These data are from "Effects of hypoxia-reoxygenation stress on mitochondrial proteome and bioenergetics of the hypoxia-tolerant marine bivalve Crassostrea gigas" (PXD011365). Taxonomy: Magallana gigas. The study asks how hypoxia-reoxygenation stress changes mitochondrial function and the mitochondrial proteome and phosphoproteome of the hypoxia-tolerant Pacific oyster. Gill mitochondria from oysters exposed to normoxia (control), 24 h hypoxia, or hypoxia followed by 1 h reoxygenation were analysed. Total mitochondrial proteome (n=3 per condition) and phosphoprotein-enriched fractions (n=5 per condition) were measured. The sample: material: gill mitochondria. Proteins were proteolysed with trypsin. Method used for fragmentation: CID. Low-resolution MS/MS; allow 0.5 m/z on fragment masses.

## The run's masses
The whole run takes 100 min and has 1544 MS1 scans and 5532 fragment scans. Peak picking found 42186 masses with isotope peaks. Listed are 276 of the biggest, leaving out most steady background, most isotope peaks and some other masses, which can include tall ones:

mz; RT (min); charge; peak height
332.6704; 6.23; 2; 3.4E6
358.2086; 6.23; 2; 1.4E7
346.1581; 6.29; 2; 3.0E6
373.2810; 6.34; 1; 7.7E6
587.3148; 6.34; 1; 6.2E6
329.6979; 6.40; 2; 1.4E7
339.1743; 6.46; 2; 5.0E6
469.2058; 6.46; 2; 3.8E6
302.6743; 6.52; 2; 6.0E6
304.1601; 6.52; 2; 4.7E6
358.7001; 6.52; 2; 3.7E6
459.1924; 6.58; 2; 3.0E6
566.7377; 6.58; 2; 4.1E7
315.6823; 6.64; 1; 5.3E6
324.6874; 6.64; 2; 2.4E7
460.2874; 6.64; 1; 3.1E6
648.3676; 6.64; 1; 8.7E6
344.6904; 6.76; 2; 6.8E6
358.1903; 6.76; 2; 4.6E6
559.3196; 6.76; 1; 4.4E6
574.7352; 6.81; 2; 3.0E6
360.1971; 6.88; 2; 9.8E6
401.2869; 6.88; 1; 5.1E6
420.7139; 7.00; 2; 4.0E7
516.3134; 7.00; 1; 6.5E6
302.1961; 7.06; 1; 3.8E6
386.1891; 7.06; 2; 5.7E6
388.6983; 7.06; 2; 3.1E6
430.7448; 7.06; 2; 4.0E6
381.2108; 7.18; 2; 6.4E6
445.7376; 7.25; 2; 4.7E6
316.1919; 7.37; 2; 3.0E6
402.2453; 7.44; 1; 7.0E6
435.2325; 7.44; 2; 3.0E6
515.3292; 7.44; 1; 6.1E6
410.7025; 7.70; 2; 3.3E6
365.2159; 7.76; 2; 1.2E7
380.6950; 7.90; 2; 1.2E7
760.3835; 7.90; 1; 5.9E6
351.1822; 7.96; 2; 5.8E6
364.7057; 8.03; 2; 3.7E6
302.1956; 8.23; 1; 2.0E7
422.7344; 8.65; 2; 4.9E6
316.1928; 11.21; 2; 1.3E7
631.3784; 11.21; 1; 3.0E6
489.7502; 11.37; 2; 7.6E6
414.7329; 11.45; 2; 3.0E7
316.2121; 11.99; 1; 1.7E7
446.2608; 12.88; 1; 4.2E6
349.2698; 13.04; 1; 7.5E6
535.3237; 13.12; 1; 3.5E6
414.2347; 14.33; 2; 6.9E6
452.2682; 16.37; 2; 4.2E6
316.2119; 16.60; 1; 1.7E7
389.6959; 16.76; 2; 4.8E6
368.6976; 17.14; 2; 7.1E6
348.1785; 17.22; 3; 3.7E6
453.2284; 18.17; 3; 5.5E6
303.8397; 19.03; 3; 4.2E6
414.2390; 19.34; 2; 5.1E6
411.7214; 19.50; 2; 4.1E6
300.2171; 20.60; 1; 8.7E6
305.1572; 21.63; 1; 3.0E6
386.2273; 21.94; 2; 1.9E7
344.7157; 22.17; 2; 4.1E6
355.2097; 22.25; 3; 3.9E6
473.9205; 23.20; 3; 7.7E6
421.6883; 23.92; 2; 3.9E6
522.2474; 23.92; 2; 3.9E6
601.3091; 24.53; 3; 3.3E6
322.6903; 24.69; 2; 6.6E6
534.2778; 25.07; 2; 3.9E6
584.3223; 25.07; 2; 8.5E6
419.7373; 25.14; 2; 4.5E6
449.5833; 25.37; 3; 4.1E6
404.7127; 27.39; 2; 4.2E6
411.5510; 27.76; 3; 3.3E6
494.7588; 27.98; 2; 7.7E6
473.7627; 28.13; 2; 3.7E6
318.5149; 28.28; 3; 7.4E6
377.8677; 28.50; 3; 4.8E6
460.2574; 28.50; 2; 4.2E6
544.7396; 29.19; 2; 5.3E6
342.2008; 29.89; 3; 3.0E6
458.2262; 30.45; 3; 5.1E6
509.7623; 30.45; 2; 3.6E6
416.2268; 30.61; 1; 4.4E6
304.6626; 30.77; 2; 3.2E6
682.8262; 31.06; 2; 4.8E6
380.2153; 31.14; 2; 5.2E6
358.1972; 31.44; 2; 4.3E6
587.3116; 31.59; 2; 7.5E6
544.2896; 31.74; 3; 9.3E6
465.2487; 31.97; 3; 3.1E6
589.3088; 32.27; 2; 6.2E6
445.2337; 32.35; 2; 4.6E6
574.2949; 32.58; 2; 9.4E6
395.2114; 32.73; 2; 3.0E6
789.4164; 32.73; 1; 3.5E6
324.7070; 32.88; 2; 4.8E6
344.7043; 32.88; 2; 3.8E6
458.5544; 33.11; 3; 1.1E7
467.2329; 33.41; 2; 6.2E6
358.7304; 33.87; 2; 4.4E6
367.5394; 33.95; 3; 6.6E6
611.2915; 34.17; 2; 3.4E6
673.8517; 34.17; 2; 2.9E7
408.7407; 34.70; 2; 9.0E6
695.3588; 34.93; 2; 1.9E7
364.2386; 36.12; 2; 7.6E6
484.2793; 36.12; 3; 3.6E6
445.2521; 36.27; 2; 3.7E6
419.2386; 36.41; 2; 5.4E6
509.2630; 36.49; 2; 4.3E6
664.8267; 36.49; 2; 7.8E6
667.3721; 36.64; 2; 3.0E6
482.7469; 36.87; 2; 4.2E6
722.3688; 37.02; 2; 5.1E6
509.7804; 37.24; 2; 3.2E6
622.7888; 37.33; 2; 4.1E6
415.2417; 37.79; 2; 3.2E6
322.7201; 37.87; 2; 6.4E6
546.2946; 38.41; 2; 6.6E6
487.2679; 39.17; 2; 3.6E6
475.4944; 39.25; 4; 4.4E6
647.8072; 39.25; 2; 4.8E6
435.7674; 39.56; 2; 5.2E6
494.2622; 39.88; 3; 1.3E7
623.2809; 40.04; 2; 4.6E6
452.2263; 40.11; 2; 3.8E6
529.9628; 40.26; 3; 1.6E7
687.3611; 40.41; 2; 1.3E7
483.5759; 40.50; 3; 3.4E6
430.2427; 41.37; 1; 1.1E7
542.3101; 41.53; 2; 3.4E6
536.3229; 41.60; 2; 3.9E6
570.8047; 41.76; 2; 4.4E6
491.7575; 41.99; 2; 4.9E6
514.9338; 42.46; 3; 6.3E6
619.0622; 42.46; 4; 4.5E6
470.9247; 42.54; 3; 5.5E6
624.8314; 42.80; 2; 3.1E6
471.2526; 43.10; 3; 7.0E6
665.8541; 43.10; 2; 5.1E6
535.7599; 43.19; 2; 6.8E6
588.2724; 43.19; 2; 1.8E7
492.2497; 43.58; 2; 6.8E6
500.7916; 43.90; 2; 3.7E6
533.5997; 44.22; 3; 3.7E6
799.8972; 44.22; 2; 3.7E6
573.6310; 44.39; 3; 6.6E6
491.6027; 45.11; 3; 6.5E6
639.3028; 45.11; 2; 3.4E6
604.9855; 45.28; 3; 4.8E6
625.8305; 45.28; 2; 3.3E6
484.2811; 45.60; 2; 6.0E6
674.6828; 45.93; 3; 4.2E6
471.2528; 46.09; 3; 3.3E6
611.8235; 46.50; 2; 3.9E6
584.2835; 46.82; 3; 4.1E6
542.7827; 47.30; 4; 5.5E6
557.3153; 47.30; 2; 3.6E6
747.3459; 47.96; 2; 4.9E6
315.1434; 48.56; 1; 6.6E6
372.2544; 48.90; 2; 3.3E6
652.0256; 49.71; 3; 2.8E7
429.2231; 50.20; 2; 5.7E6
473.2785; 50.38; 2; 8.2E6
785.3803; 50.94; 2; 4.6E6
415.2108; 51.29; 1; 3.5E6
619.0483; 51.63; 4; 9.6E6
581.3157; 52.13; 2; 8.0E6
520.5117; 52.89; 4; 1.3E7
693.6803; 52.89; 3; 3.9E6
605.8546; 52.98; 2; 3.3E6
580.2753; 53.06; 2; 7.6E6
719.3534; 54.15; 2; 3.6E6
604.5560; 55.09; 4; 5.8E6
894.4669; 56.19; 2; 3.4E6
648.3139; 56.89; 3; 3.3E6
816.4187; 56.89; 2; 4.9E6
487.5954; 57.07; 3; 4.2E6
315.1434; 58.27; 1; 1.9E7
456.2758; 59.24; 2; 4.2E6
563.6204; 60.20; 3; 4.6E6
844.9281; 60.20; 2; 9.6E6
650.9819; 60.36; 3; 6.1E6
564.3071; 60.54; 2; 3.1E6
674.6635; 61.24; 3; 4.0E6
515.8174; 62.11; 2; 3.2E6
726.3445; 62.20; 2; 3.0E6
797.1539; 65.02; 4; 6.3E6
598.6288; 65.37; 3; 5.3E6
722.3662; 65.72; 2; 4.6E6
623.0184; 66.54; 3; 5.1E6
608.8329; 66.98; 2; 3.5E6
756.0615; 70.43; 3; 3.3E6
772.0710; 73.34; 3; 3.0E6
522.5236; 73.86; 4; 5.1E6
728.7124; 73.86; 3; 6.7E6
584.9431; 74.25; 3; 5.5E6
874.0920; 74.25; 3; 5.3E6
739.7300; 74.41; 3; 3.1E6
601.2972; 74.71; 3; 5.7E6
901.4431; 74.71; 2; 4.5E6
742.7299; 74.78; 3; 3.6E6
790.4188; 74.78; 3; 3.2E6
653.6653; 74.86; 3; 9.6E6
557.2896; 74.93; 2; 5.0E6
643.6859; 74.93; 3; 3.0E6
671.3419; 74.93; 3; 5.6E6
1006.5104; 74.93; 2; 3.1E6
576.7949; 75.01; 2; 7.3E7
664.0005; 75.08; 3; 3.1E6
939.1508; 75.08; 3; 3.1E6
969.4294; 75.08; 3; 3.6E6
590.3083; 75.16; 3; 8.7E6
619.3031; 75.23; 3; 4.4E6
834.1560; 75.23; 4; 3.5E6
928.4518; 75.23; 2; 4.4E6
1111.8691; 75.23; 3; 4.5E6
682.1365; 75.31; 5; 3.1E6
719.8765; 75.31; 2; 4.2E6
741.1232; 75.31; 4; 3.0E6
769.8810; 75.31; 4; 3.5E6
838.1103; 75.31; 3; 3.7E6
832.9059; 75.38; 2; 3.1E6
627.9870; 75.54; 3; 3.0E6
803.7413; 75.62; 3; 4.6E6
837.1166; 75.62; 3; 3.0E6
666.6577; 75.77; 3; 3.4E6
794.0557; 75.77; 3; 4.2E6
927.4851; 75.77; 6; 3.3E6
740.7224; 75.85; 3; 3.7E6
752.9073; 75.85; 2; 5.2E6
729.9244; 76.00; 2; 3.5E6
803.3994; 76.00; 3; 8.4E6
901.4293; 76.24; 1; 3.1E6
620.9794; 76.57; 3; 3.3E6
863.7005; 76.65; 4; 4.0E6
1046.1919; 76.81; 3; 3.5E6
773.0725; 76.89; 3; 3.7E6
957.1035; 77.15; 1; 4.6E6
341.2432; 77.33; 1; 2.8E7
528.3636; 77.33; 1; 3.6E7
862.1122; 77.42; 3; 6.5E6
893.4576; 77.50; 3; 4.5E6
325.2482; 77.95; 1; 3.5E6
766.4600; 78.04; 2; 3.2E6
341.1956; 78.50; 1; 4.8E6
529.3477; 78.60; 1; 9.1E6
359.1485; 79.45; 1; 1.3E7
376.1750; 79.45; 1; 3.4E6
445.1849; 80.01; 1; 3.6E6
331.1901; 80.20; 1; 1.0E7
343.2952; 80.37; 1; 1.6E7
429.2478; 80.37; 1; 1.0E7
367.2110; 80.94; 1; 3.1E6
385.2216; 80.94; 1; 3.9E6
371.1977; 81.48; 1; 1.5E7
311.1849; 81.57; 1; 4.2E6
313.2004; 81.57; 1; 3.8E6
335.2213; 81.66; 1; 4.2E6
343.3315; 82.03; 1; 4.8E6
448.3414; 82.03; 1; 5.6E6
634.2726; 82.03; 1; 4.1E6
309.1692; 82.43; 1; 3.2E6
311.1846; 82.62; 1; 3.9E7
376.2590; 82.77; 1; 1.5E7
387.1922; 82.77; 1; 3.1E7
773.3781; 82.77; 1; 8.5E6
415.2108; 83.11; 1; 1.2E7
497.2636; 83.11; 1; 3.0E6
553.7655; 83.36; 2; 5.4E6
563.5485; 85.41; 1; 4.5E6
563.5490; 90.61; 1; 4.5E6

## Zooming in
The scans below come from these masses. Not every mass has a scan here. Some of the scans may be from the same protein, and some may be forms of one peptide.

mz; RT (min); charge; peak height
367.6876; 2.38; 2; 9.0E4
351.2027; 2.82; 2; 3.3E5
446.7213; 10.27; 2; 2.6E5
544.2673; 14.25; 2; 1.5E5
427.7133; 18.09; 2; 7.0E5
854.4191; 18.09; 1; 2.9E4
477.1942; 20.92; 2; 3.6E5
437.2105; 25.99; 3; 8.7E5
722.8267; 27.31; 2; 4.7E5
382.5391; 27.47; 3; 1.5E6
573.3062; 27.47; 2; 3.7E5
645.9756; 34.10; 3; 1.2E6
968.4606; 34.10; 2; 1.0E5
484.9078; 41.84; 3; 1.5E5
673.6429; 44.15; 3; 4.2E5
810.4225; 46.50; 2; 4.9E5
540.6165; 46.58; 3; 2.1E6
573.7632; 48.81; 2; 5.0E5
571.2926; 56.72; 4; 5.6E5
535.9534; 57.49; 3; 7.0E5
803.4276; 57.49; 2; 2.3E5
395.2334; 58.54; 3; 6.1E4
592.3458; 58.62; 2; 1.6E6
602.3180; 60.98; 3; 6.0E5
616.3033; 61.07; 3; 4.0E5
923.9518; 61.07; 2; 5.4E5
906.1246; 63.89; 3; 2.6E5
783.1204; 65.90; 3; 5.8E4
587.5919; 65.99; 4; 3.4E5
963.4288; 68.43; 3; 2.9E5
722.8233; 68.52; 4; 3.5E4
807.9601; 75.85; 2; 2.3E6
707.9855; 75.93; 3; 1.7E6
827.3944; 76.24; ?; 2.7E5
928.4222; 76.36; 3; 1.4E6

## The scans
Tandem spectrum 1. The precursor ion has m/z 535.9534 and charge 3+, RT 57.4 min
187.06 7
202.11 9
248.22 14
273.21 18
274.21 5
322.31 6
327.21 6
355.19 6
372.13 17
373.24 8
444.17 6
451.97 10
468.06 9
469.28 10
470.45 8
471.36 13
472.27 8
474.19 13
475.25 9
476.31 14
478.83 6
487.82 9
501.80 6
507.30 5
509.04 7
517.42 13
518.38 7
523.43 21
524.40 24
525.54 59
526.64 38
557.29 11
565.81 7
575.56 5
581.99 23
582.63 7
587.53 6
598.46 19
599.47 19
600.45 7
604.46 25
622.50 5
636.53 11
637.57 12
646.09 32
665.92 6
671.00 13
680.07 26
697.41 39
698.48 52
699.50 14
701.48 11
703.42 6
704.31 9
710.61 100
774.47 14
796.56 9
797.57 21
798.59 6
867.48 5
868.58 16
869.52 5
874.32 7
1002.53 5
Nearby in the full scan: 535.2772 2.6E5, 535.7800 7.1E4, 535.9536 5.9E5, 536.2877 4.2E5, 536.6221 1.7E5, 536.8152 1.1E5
Call: GEEQIFKGLQLDTK
Reliability: 99%
Peak labels: [(187.06, "b2"), (248.22, "y2"), (444.17, "b4"), (451.97, "y8^2+"), (474.19, "y12^3+"), (476.31, "y4"), (501.80, "b9^2+"), (525.54, "y9^2+"), (557.29, "b5"), (565.81, "b10^2+"), (581.99, "y10^2+"), (604.46, "y5"), (622.50, "b11^2+"), (646.09, "y11^2+"), (671.00, "b12-H2O^2+"), (680.07, "b12^2+"), (704.31, "b6"), (710.61, "y12^2+"), (774.47, "y7"), (1002.53, "b9")]

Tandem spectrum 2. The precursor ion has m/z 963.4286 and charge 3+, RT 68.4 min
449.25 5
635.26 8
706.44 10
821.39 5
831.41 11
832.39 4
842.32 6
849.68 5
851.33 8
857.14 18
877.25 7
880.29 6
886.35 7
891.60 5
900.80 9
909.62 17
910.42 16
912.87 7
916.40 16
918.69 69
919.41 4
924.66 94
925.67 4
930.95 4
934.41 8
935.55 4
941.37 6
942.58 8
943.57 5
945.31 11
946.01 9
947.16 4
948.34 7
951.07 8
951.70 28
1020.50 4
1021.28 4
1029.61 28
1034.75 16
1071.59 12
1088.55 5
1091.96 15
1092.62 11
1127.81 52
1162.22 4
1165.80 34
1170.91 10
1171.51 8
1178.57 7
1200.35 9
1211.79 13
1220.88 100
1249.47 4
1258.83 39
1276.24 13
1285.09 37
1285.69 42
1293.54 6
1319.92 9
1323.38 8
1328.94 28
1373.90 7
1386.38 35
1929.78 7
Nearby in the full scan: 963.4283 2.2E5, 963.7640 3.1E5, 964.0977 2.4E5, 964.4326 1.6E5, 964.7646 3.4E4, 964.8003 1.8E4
Call: AATEWFDLHPEDSDDAEKPVSVESDV
Reliability: 99%
Peak labels: [(449.25, "y4"), (635.26, "y6"), (706.44, "b6"), (821.39, "b7"), (831.41, "y8"), (832.39, "y8 iso1"), (886.35, "b24^3+"), (900.80, "b16^2+ or y17-H2O^2+"), (909.62, "y17^2+"), (916.40, "b8-H2O or y24^3+"), (924.66, "b25^3+"), (934.41, "b8"), (935.55, "b8 iso1"), (942.58, "y9-NH3"), (943.57, "y9-NH3 iso1"), (1020.50, "b18-H2O^2+"), (1029.61, "b18^2+"), (1034.75, "y19^2+"), (1071.59, "b9"), (1088.55, "y10"), (1091.96, "y20^2+"), (1127.81, "b20^2+"), (1162.22, "b21-H2O^2+"), (1165.80, "y21^2+"), (1170.91, "b21^2+"), (1211.79, "b22-H2O^2+"), (1220.88, "b22^2+"), (1258.83, "y22^2+"), (1276.24, "b23-H2O^2+"), (1285.09, "b23^2+"), (1319.92, "b24-H2O^2+"), (1323.38, "y23^2+"), (1328.94, "b24^2+"), (1373.90, "y24^2+"), (1386.38, "b25^2+"), (1929.78, "b17")]

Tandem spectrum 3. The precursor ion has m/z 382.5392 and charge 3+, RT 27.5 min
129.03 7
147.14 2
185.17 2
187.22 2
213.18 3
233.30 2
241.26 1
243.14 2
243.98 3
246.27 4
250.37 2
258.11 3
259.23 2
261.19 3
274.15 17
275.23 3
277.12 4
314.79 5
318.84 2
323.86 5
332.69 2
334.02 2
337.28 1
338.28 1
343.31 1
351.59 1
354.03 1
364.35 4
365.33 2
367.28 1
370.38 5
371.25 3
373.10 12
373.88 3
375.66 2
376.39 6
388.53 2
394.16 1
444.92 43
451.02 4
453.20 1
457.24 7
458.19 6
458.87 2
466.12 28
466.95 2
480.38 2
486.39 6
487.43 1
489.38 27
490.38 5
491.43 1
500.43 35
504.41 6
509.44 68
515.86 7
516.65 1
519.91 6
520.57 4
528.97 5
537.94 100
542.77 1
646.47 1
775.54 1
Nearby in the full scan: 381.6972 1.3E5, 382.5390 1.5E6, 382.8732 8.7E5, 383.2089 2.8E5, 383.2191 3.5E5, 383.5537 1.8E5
Call: AGEIEEELKK
Reliability: 99%
Peak labels: [(258.11, "b3"), (323.86, "y5^2+"), (444.92, "y7^2+"), (509.44, "y8^2+"), (537.94, "y9^2+")]

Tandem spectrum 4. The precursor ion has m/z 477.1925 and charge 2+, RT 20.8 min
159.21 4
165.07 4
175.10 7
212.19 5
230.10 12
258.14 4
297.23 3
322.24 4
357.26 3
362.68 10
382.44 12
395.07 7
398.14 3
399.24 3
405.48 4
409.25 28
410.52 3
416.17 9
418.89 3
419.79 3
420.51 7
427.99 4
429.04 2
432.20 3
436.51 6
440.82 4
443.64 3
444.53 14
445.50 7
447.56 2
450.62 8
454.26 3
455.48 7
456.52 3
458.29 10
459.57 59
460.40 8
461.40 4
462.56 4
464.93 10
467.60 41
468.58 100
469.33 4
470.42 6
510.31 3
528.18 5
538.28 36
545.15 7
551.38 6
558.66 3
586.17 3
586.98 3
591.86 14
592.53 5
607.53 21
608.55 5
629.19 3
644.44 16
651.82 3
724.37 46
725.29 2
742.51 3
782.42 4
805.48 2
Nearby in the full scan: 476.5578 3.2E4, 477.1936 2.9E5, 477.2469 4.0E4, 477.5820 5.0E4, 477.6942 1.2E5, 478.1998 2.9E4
Call: DNWESM[+15.9949]R
Reliability: 99%
Peak labels: [(159.21, "imm. W"), (175.10, "y1"), (230.10, "b2"), (322.24, "y2"), (362.68, "y5^2+"), (398.14, "b3-H2O"), (399.24, "b3-NH3"), (409.25, "y3"), (416.17, "b3"), (468.58, "precursor-H2O^2+"), (528.18, "b4-NH3"), (538.28, "y4"), (545.15, "b4"), (724.37, "y5"), (725.29, "y5 iso1")]

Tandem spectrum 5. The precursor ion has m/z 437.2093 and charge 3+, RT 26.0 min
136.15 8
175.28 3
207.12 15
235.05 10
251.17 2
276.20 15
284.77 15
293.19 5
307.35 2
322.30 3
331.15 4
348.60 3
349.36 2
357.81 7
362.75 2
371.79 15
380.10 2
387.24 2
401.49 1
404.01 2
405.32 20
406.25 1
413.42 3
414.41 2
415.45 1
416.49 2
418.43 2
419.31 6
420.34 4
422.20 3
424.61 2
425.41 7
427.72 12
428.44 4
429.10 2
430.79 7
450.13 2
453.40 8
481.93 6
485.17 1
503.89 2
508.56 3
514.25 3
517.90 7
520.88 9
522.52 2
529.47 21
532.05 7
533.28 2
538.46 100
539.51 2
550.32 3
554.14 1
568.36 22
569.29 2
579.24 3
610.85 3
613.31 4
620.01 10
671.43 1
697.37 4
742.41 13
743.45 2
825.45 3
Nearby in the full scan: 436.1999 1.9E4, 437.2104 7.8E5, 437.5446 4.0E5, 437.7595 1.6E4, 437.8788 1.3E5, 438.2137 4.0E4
Call: ASIAAGPEYM[+15.9949]QR
Reliability: 30%
Peak labels: [(136.15, "imm. Y"), (175.28, "y1"), (284.77, "b7^2+"), (371.79, "y5^2+"), (430.79, "b9^2+"), (550.32, "b7-H2O"), (568.36, "b7 or b11^2+"), (613.31, "y4"), (620.01, "y11^2+"), (697.37, "b8"), (742.41, "y5"), (743.45, "y5 iso1")]

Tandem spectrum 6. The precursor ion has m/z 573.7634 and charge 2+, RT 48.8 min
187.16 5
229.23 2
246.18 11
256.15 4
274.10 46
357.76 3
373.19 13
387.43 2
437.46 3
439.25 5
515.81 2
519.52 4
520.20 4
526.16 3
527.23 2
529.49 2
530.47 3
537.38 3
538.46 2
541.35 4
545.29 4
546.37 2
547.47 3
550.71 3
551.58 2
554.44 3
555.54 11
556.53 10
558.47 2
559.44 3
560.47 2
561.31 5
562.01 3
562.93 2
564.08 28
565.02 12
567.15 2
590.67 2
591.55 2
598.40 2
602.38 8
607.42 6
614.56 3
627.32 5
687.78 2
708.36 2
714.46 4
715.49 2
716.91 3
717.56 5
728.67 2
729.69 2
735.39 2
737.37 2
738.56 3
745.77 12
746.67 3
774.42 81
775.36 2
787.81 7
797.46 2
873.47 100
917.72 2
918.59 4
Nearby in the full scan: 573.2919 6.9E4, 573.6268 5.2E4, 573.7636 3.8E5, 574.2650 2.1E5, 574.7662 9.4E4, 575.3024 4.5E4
Call: SWVGDYYTR
Reliability: 99%
Peak labels: [(246.18, "a2"), (256.15, "b2-H2O"), (274.10, "b2"), (373.19, "b3"), (439.25, "y3"), (527.23, "b5-H2O"), (545.29, "b5"), (602.38, "y4"), (708.36, "b6"), (774.42, "y6"), (775.36, "y6 iso1"), (873.47, "y7")]

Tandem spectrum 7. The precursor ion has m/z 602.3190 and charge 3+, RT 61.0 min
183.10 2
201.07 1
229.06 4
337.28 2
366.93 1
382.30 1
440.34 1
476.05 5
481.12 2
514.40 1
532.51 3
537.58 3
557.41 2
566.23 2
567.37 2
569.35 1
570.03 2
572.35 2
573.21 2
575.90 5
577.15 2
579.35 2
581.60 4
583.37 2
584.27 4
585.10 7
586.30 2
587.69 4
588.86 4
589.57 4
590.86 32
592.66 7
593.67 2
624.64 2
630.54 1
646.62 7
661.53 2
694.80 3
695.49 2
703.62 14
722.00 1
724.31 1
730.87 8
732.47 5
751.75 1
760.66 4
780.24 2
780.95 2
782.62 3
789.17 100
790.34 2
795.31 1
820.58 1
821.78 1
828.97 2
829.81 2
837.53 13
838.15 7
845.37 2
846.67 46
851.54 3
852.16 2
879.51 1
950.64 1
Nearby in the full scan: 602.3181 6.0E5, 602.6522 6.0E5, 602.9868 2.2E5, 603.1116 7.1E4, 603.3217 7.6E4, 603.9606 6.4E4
Call: LDGNNDLIAFSQKLEK
Reliability: 99%
Peak labels: [(229.06, "b2"), (476.05, "y8^2+"), (532.51, "y9^2+"), (646.62, "y11^2+"), (703.62, "y12^2+"), (732.47, "y6"), (760.66, "y13^2+"), (789.17, "y14^2+"), (837.53, "y15-H2O^2+ or b8-H2O"), (846.67, "y15^2+")]

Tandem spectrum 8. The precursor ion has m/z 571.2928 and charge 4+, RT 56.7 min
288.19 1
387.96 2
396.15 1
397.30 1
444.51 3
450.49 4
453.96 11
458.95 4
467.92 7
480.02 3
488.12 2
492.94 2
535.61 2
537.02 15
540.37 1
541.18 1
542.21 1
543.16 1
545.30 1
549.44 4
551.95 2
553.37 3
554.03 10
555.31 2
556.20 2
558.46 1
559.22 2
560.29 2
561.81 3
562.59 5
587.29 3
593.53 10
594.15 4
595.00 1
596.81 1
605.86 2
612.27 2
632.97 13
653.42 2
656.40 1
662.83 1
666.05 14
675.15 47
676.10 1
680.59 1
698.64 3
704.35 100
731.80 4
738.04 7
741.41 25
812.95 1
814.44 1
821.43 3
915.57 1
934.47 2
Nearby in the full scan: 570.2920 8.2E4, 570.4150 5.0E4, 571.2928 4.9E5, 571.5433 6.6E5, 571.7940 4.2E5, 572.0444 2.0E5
Call: ATDVDRYIYLNALAERNER
Reliability: 99%
Peak labels: [(467.92, "b8^2+"), (488.12, "y12^3+"), (537.02, "y9^2+"), (549.44, "b9^2+"), (556.20, "y4-H2O"), (593.53, "y10^2+"), (632.97, "y15^3+"), (666.05, "y11-H2O^2+ or y16^3+"), (675.15, "y11^2+"), (704.35, "y17^3+"), (821.43, "b7"), (934.47, "b8")]

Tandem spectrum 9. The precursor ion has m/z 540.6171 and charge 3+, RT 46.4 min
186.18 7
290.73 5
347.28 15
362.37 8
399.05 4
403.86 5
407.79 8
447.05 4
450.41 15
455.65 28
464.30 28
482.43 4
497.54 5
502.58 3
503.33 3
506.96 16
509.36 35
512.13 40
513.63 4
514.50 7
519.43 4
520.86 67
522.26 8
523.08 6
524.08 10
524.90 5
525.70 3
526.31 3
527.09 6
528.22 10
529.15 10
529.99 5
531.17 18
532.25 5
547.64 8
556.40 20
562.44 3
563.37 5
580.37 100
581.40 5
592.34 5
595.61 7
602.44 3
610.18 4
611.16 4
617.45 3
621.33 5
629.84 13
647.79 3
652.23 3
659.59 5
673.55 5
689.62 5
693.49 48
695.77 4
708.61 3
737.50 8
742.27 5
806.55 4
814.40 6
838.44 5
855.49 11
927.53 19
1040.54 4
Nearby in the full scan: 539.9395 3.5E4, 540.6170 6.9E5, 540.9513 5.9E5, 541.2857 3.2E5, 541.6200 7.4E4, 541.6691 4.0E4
Call: GKLDGNNDLIAFSQK
Reliability: 99%
Peak labels: [(186.18, "b2"), (290.73, "y5^2+"), (347.28, "y6^2+"), (362.37, "y3"), (403.86, "y7^2+"), (407.79, "b8^2+"), (464.30, "b9^2+"), (509.36, "y4"), (512.13, "b10-H2O^2+"), (520.86, "b10^2+"), (547.64, "b11-H2O^2+"), (556.40, "b11^2+"), (562.44, "y5-H2O"), (563.37, "y5-NH3"), (580.37, "y5"), (581.40, "y5 iso1"), (629.84, "b12^2+"), (673.55, "b13^2+"), (693.49, "y6"), (737.50, "b14^2+"), (806.55, "y7"), (814.40, "b8"), (927.53, "b9"), (1040.54, "b10")]

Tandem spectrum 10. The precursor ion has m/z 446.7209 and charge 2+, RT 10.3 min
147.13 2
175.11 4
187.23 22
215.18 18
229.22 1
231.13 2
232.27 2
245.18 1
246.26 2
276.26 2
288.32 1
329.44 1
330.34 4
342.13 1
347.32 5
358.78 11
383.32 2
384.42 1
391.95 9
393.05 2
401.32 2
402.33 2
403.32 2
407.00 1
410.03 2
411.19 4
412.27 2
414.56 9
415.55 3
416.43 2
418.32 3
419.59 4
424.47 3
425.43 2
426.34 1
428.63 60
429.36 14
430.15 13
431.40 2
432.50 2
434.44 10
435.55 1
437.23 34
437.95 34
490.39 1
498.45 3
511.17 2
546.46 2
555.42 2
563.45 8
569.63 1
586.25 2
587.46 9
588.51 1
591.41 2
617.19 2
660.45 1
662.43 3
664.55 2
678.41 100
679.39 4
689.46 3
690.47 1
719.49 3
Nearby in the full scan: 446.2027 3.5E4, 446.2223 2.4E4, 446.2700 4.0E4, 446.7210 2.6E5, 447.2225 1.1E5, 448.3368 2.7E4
Call: TLDESATR
Reliability: 99%
Peak labels: [(175.11, "y1"), (187.23, "a2"), (215.18, "b2"), (276.26, "y2"), (347.32, "y3"), (434.44, "y4"), (435.55, "y4 iso1"), (437.23, "precursor-H2O^2+"), (563.45, "y5"), (678.41, "y6"), (679.39, "y6 iso1")]

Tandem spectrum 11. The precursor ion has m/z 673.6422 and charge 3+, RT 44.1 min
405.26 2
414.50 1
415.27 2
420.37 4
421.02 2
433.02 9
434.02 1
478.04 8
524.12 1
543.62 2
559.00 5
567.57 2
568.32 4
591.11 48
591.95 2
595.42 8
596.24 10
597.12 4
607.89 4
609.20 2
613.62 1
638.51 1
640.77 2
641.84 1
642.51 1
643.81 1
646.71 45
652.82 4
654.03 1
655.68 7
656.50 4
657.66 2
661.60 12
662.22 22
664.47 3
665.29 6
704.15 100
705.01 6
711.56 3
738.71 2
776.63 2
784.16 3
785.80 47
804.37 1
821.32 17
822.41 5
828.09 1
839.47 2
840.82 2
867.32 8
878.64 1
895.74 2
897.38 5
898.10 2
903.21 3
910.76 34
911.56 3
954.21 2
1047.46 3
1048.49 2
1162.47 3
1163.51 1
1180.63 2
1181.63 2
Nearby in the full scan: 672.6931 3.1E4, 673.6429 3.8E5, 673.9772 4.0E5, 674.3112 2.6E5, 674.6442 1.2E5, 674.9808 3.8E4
Call: QASYYPEPEDKM[+15.9949]EFIR
Reliability: 99%
Peak labels: [(433.02, "b4-NH3"), (434.02, "b4-NH3 iso1"), (478.04, "y7^2+"), (591.11, "y9^2+ or b10^2+"), (595.42, "b5-H2O"), (596.24, "b5-NH3"), (597.12, "b5-NH3 iso1"), (704.15, "y11^2+"), (785.80, "y12^2+"), (821.32, "b7-H2O or y6-H2O"), (910.76, "y14^2+"), (1047.46, "b9-H2O"), (1048.49, "b9-H2O iso1")]

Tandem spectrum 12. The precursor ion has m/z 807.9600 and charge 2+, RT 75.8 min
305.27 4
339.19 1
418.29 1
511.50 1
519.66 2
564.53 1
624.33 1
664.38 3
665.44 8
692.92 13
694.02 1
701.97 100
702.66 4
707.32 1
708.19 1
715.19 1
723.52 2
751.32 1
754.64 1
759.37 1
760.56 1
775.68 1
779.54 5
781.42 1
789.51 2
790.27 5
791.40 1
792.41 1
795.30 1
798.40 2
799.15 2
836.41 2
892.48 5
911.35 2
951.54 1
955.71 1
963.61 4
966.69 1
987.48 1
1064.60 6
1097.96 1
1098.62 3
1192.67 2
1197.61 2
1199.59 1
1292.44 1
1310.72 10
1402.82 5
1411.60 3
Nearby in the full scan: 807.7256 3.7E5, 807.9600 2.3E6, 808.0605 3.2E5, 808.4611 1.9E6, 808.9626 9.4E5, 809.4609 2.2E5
Call: LVPLQTALDM[+15.9949]VLTGK
Reliability: 99%
Peak labels: [(305.27, "y3"), (664.38, "y6"), (692.92, "y13-H2O^2+"), (701.97, "y13^2+"), (779.54, "y7"), (836.41, "b8"), (892.48, "y8"), (963.61, "y9"), (1064.60, "y10"), (1098.62, "b10"), (1197.61, "b11"), (1310.72, "b12"), (1402.82, "y13"), (1411.60, "b13")]

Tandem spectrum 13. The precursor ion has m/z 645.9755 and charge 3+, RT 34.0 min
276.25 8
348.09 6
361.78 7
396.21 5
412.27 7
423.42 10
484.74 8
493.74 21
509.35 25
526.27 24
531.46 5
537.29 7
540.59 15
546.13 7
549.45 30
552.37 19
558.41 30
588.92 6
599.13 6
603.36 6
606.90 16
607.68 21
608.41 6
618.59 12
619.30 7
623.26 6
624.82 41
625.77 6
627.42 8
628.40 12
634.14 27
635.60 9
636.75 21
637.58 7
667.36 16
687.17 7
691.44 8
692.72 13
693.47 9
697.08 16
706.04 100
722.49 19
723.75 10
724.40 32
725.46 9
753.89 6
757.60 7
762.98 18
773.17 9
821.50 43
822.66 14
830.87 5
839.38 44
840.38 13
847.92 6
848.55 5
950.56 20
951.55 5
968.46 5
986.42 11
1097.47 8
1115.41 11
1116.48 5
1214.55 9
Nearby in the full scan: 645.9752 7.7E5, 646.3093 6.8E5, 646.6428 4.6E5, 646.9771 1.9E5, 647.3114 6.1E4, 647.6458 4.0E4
Call: IKVANPVVEM[+15.9949]DGDEM[+15.9949]TR
Reliability: 99%
Peak labels: [(276.25, "y2"), (361.78, "b7^2+"), (412.27, "b4"), (423.42, "y3"), (484.74, "y8-H2O^2+"), (493.74, "y8^2+"), (509.35, "b5-NH3"), (526.27, "b5"), (540.59, "b10-H2O^2+"), (549.45, "b10^2+ or y9-H2O^2+"), (552.37, "y4"), (558.41, "y9^2+"), (606.90, "b11^2+"), (607.68, "y10^2+"), (623.26, "b6"), (635.60, "b12^2+"), (667.36, "y5"), (692.72, "b13^2+"), (706.04, "y12^2+"), (722.49, "b7"), (724.40, "y6"), (725.46, "y6 iso1"), (753.89, "y13-H2O^2+"), (757.60, "b14^2+"), (762.98, "y13^2+"), (821.50, "b8"), (822.66, "b8 iso1"), (830.87, "b15^2+"), (839.38, "y7"), (840.38, "y7 iso1"), (847.92, "y15^2+"), (950.56, "b9"), (951.55, "b9 iso1"), (968.46, "y8-H2O"), (986.42, "y8"), (1097.47, "b10 or y9-H2O"), (1115.41, "y9"), (1116.48, "y9 iso1"), (1214.55, "y10")]

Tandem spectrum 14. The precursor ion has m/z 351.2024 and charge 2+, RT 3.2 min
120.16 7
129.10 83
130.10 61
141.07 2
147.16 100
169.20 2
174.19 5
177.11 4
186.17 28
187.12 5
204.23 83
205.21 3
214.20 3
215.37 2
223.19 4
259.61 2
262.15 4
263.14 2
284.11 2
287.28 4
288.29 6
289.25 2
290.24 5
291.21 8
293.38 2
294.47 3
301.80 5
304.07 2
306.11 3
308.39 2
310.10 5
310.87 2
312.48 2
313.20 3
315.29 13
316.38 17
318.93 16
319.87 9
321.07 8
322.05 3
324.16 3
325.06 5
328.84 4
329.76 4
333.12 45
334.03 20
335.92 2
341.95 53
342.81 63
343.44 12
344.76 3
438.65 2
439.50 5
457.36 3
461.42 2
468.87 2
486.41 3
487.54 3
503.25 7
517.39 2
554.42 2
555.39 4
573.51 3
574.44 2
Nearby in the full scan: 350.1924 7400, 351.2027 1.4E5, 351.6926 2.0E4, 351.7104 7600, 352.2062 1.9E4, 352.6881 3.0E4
Call: not identified

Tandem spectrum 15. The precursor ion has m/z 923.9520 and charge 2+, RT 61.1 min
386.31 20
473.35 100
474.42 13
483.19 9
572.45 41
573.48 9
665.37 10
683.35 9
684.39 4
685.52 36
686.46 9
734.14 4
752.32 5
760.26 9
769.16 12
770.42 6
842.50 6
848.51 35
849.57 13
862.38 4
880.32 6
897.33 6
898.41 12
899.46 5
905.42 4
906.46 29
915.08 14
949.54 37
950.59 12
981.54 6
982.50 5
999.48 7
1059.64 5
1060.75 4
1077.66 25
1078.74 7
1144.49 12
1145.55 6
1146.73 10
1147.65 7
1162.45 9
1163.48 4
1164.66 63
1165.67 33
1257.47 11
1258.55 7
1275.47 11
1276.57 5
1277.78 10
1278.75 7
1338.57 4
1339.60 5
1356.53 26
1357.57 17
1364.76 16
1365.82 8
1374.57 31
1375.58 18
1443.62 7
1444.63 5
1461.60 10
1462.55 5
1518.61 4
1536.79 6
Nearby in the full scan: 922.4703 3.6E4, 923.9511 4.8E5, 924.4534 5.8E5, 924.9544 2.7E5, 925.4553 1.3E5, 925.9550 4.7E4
Call: FYGDSLSQTYLVSGGPR
Reliability: 99%
Peak labels: [(386.31, "y4"), (473.35, "y5"), (474.42, "y5 iso1"), (483.19, "b4"), (572.45, "y6"), (573.48, "y6 iso1"), (665.37, "b6-H2O"), (683.35, "b6"), (684.39, "b6 iso1"), (685.52, "y7"), (686.46, "y7 iso1"), (752.32, "b7-H2O"), (769.16, "y15^2+"), (770.42, "b7"), (848.51, "y8"), (849.57, "y8 iso1"), (880.32, "b8-H2O"), (898.41, "b8"), (899.46, "b8 iso1"), (915.08, "precursor-H2O^2+"), (949.54, "y9"), (950.59, "y9 iso1"), (981.54, "b9-H2O"), (999.48, "b9"), (1059.64, "y10-H2O"), (1060.75, "y10-H2O iso1"), (1077.66, "y10"), (1078.74, "y10 iso1"), (1144.49, "b10-H2O"), (1146.73, "y11-H2O"), (1162.45, "b10"), (1163.48, "b10 iso1"), (1164.66, "y11"), (1165.67, "y11 iso1"), (1277.78, "y12"), (1278.75, "y12 iso1"), (1364.76, "y13"), (1365.82, "y13 iso1"), (1374.57, "b12"), (1375.58, "b12 iso1"), (1443.62, "b13-H2O"), (1461.60, "b13"), (1462.55, "b13 iso1"), (1536.79, "y15")]

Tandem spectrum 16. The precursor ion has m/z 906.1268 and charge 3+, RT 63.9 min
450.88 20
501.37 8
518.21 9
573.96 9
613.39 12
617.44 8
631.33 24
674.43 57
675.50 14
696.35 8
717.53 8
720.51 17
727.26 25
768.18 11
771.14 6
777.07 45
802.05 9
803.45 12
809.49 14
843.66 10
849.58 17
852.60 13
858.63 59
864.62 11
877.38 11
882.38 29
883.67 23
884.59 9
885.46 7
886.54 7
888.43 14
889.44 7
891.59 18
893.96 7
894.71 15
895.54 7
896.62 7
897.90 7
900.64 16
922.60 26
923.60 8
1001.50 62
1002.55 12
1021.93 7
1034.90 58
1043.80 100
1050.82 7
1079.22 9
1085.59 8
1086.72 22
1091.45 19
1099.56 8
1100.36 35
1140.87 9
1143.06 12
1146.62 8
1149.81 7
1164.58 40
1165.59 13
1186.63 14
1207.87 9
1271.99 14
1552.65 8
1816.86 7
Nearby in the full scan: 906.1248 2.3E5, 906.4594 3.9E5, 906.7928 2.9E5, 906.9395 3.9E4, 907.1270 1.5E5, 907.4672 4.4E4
Call: ATDMVIPGNGKLELIYTPEGGQEQR
Reliability: 99%
Peak labels: [(450.88, "y8^2+"), (501.37, "y9^2+"), (518.21, "b5"), (613.39, "b6-H2O"), (617.44, "y5"), (631.33, "b6"), (674.43, "y6"), (675.50, "y6 iso1"), (720.51, "b14^2+"), (768.18, "b15-H2O^2+"), (777.07, "b15^2+"), (803.45, "y7"), (849.58, "b16-H2O^2+"), (858.63, "b16^2+"), (882.38, "b9-NH3 or y8-H2O"), (1001.50, "y9"), (1002.55, "y9 iso1"), (1021.93, "b19^2+"), (1043.80, "y19^2+"), (1050.82, "b20^2+"), (1079.22, "b21^2+"), (1100.36, "y20^2+"), (1140.87, "y21-H2O^2+"), (1143.06, "b22^2+"), (1146.62, "y10-H2O"), (1149.81, "y21^2+"), (1164.58, "y10"), (1165.59, "y10 iso1"), (1207.87, "b23^2+"), (1271.99, "b24^2+"), (1816.86, "b17")]

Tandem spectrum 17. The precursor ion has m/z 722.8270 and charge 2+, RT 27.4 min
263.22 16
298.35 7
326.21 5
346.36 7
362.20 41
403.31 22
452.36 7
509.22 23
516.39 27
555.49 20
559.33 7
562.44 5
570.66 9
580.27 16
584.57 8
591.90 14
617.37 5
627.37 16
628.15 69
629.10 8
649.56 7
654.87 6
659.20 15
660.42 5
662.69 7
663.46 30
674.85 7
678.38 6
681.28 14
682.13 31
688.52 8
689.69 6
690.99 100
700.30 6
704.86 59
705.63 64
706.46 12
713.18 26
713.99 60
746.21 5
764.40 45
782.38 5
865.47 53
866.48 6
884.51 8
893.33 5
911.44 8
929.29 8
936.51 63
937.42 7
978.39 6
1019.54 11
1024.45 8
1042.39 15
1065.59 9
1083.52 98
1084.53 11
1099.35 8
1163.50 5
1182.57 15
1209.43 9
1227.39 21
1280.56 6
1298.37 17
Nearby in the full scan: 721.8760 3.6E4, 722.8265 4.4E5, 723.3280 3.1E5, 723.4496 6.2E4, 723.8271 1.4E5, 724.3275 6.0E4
Call: MDVM[+31.9898]ATTM[+15.9949]LGQAK
Reliability: 60%
Not ruled out: M[+31.9898]DVMATTM[+15.9949]LGQAK 30%
Peak labels (first sequence): [(403.31, "y4"), (509.22, "b4"), (516.39, "y5"), (580.27, "b5"), (663.46, "y6"), (681.28, "b6"), (713.99, "precursor-H2O^2+"), (764.40, "y7"), (782.38, "b7"), (865.47, "y8"), (866.48, "y8 iso1"), (911.44, "b8-H2O"), (929.29, "b8"), (936.51, "y9"), (937.42, "y9 iso1"), (1024.45, "b9-H2O"), (1042.39, "b9"), (1099.35, "b10 or y10"), (1209.43, "b11-H2O"), (1227.39, "b11"), (1280.56, "b12-H2O")]

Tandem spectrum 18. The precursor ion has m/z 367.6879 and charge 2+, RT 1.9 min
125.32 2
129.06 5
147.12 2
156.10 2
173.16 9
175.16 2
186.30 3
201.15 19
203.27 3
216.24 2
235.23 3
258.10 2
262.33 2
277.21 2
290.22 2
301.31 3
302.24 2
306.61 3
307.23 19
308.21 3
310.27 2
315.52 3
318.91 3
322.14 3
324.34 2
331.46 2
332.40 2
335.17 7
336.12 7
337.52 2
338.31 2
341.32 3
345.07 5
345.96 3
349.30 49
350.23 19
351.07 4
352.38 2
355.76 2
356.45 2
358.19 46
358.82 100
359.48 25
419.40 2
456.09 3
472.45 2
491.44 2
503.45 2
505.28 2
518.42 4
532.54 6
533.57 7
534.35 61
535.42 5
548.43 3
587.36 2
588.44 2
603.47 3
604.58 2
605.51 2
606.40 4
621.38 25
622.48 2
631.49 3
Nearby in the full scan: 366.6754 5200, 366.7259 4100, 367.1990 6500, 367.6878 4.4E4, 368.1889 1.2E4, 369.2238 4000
Call: LSGTNDK
Reliability: 80%
Peak labels: [(147.12, "y1"), (173.16, "a2"), (201.15, "b2"), (262.33, "y2"), (341.32, "b4-H2O"), (358.82, "precursor-H2O^2+"), (534.35, "y5"), (535.42, "y5 iso1"), (621.38, "y6"), (622.48, "y6 iso1")]

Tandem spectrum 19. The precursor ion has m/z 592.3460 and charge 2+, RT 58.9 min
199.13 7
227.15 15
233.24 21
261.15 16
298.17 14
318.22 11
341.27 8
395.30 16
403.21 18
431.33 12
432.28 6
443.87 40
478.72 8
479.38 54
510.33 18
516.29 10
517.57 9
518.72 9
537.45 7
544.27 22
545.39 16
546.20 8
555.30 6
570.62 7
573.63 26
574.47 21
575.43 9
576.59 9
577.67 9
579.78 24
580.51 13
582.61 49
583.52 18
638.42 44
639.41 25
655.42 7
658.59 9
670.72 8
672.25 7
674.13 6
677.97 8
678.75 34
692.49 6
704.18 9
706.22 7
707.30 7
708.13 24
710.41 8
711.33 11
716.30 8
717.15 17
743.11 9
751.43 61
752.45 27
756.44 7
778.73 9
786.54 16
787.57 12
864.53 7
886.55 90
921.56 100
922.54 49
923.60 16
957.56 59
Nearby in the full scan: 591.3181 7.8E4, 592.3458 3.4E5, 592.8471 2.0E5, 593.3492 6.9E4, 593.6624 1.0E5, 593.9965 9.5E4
Call: ILAPMLAEAVR
Reliability: 99%
Peak labels: [(199.13, "a2"), (227.15, "b2"), (298.17, "b3"), (395.30, "b4"), (443.87, "y8^2+"), (479.38, "y9^2+"), (658.59, "y6"), (692.49, "b7-H2O"), (710.41, "b7"), (886.55, "y8"), (957.56, "y9")]

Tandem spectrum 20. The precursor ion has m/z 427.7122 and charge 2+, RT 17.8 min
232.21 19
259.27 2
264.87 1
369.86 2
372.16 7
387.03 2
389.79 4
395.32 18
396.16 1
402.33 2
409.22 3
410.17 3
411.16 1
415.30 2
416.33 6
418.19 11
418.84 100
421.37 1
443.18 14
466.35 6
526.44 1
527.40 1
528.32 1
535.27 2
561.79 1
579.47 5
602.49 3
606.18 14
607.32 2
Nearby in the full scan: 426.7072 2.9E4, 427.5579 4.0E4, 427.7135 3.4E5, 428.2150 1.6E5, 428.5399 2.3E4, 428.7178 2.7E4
Call: QM[+15.9949]LAYGR
Reliability: 99%
Peak labels: [(232.21, "y2"), (372.16, "b3-NH3"), (395.32, "y3"), (396.16, "y3 iso1"), (418.84, "precursor-H2O^2+"), (443.18, "b4-NH3"), (466.35, "y4"), (579.47, "y5"), (606.18, "b5-NH3"), (607.32, "b5-NH3 iso1")]

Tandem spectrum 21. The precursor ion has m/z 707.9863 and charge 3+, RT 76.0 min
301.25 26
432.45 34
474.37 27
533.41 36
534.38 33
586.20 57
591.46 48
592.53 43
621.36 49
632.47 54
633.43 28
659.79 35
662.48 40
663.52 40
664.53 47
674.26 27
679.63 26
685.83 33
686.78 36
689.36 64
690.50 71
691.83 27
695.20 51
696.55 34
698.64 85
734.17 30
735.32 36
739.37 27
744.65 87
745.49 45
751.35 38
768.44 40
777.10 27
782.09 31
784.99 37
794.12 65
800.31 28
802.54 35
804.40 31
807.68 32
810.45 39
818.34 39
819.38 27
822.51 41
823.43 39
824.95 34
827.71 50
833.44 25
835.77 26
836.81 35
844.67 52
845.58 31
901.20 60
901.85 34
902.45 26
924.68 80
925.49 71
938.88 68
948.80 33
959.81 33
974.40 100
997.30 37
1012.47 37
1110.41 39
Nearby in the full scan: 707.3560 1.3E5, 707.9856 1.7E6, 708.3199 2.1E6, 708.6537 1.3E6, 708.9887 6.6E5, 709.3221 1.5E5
Call: ATGQVYDDFIDEFM[+15.9949]EAVR
Reliability: 90%
Peak labels: [(474.37, "y4"), (621.36, "y5"), (735.32, "b7"), (751.35, "b13^2+"), (768.44, "y6"), (824.95, "b14^2+"), (833.44, "y13^2+ or b8-NH3"), (974.40, "b17^2+"), (1012.47, "y8"), (1110.41, "b10")]

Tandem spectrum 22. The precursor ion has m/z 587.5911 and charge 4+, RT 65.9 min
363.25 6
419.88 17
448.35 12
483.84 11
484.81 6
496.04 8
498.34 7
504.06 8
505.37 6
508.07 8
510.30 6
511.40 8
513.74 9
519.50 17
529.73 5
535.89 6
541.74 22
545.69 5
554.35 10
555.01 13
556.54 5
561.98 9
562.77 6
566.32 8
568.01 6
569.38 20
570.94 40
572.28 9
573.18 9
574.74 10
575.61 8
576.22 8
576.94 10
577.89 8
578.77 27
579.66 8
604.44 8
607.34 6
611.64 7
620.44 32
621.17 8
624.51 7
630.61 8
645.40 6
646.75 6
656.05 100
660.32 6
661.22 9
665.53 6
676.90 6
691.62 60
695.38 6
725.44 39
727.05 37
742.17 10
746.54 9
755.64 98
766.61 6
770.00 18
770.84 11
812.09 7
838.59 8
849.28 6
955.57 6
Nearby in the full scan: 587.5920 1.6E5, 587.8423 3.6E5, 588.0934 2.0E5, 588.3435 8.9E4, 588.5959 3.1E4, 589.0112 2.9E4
Call: TIKPTAIIGAAAVPHAFTEGIIR
Reliability: 99%
Peak labels: [(419.88, "b8^2+"), (448.35, "b9^2+"), (483.84, "b10^2+"), (504.06, "y15^3+"), (519.50, "b11^2+"), (555.01, "b12^2+"), (569.38, "y5-H2O"), (570.94, "y10^2+"), (604.44, "b13^2+"), (620.44, "y11^2+"), (656.05, "y12^2+"), (691.62, "y13^2+"), (725.44, "b7"), (727.05, "y14^2+"), (755.64, "y15^2+"), (812.09, "y16^2+"), (838.59, "b8")]

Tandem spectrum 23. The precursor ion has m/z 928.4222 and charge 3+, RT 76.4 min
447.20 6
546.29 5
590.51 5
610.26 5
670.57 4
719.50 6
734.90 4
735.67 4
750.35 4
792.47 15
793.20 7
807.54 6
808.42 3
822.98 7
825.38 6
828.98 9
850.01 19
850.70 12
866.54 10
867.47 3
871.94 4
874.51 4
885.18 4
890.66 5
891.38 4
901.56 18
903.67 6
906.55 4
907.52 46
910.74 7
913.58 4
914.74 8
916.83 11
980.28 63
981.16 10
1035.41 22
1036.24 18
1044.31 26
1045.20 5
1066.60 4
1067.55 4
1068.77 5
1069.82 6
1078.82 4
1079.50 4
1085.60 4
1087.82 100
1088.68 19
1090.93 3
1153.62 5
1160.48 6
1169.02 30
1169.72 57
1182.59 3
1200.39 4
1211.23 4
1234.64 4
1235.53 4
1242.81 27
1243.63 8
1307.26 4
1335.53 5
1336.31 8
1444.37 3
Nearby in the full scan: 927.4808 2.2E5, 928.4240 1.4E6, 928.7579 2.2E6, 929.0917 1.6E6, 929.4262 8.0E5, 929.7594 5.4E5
Call: LGEM[+15.9949]YSQLFDDEWSEAFEAFKPK
Reliability: 99%
Peak labels: [(447.20, "b4"), (590.51, "y5"), (610.26, "b5"), (670.57, "y11^2+"), (719.50, "y6"), (734.90, "y12^2+"), (792.47, "y13^2+"), (825.38, "b7"), (828.98, "y20^3+"), (850.01, "y14^2+"), (866.54, "y7"), (867.47, "y7 iso1"), (980.28, "y16^2+"), (1035.41, "y17-H2O^2+ or y17-NH3^2+"), (1044.31, "y17^2+"), (1066.60, "y9"), (1085.60, "b9"), (1087.82, "y18^2+"), (1153.62, "y10"), (1169.02, "y19^2+"), (1182.59, "b10-H2O"), (1200.39, "b10"), (1242.81, "y20^2+"), (1307.26, "y21^2+"), (1335.53, "y22^2+")]

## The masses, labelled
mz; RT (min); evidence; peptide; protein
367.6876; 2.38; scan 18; LSGTNDK (uncertain); Multifunctional fusion protein (K1RGD1), if the peptide is right
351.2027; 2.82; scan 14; no label; -
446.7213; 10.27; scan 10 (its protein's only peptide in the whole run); TLDESATR; glutamine--fructose-6-phosphate transaminase (isomerizing) (A0A8W8MY99) (rests on one peptide)
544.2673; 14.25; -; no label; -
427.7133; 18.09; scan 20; QM[+15.9949]LAYGR; Mitochondrial-processing peptidase subunit beta (A0A8W8LKQ2)
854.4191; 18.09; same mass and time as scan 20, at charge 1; QM[+15.9949]LAYGR; Mitochondrial-processing peptidase subunit beta (A0A8W8LKQ2)
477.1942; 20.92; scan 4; DNWESM[+15.9949]R; Integrin alpha second immunoglobulin-like domain-containing protein (A0A8W8M8W7)
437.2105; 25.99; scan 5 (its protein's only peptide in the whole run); ASIAAGPEYM[+15.9949]QR (only a guess); P2X purinoreceptor 7 intracellular domain-containing protein (A0A8W8I379), if the peptide is right (rests on one peptide)
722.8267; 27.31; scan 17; MDVM[+31.9898]ATTM[+15.9949]LGQAK (site uncertain); Multifunctional fusion protein (K1RGD1)
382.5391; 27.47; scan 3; AGEIEEELKK; alanine transaminase (K1QAF3)
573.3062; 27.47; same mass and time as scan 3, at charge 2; AGEIEEELKK; alanine transaminase (K1QAF3)
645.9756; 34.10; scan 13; IKVANPVVEM[+15.9949]DGDEM[+15.9949]TR; Isocitrate dehydrogenase [NADP] (A0A8W8N8J8)
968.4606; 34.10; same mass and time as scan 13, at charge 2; IKVANPVVEM[+15.9949]DGDEM[+15.9949]TR; Isocitrate dehydrogenase [NADP] (A0A8W8N8J8)
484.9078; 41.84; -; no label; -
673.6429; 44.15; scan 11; QASYYPEPEDKM[+15.9949]EFIR; Malic enzyme (A0A8W8JA78)
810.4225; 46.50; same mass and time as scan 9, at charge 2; GKLDGNNDLIAFSQK; Isocitrate dehydrogenase [NADP] (A0A8W8N8J8)
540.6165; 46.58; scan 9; GKLDGNNDLIAFSQK; Isocitrate dehydrogenase [NADP] (A0A8W8N8J8)
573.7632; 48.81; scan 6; SWVGDYYTR; Uncharacterized protein (A0A8W8NIT9)
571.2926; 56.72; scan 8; ATDVDRYIYLNALAERNER; Malic enzyme (A0A8W8JA78)
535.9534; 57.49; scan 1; GEEQIFKGLQLDTK; Trifunctional enzyme subunit alpha, mitochondrial (K1QSX8)
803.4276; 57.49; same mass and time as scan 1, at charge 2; GEEQIFKGLQLDTK; Trifunctional enzyme subunit alpha, mitochondrial (K1QSX8)
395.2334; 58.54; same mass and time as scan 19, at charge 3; ILAPMLAEAVR; Trifunctional enzyme subunit alpha, mitochondrial (K1QSX8)
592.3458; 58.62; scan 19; ILAPMLAEAVR; Trifunctional enzyme subunit alpha, mitochondrial (K1QSX8)
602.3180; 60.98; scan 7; LDGNNDLIAFSQKLEK; Isocitrate dehydrogenase [NADP] (A0A8W8N8J8)
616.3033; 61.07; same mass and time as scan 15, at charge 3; FYGDSLSQTYLVSGGPR; Integrin alpha second immunoglobulin-like domain-containing protein (A0A8W8M8W7)
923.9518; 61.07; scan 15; FYGDSLSQTYLVSGGPR; Integrin alpha second immunoglobulin-like domain-containing protein (A0A8W8M8W7)
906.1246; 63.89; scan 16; ATDMVIPGNGKLELIYTPEGGQEQR; Isocitrate dehydrogenase [NADP] (A0A8W8N8J8)
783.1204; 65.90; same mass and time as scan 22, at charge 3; TIKPTAIIGAAAVPHAFTEGIIR; Malic enzyme (A0A8W8JA78)
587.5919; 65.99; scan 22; TIKPTAIIGAAAVPHAFTEGIIR; Malic enzyme (A0A8W8JA78)
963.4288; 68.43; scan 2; AATEWFDLHPEDSDDAEKPVSVESDV; Extended synaptotagmin-2 (A0A8W8NU13)
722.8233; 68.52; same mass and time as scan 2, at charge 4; AATEWFDLHPEDSDDAEKPVSVESDV; Extended synaptotagmin-2 (A0A8W8NU13)
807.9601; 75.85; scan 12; LVPLQTALDM[+15.9949]VLTGK; Trifunctional enzyme subunit alpha, mitochondrial (K1QSX8)
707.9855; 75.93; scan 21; ATGQVYDDFIDEFM[+15.9949]EAVR; Malic enzyme (A0A8W8JA78)
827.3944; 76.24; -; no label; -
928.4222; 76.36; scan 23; LGEM[+15.9949]YSQLFDDEWSEAFEAFKPK; a variant or close relative of Mitochondria-eating protein C-terminal domain-containing protein (A0A8W8KMA0)

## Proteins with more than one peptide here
- Scans 1, 12 and 19: 3 peptides of Trifunctional enzyme subunit alpha, mitochondrial (CGI_10023439, K1QSX8, Magallana gigas). These scans cover residues 1567-1581, 1776-1789 and 1926-1936 of its 2143 residues.
- Scans 4 and 15: 2 peptides of Integrin alpha second immunoglobulin-like domain-containing protein (A0A8W8M8W7, Magallana gigas). These scans cover residues 243-259 and 567-573 of its 1121 residues.
- Scans 7, 9, 13 and 16: 4 peptides of Isocitrate dehydrogenase [NADP] (A0A8W8N8J8, Magallana gigas). These scans cover residues 41-57, 178-202 and 380-397 of its 444 residues.
- Scans 8, 11, 21 and 22: 4 peptides of Malic enzyme (A0A8W8JA78, Magallana gigas). These scans cover residues 108-126, 258-275, 414-436 and 569-584 of its 608 residues.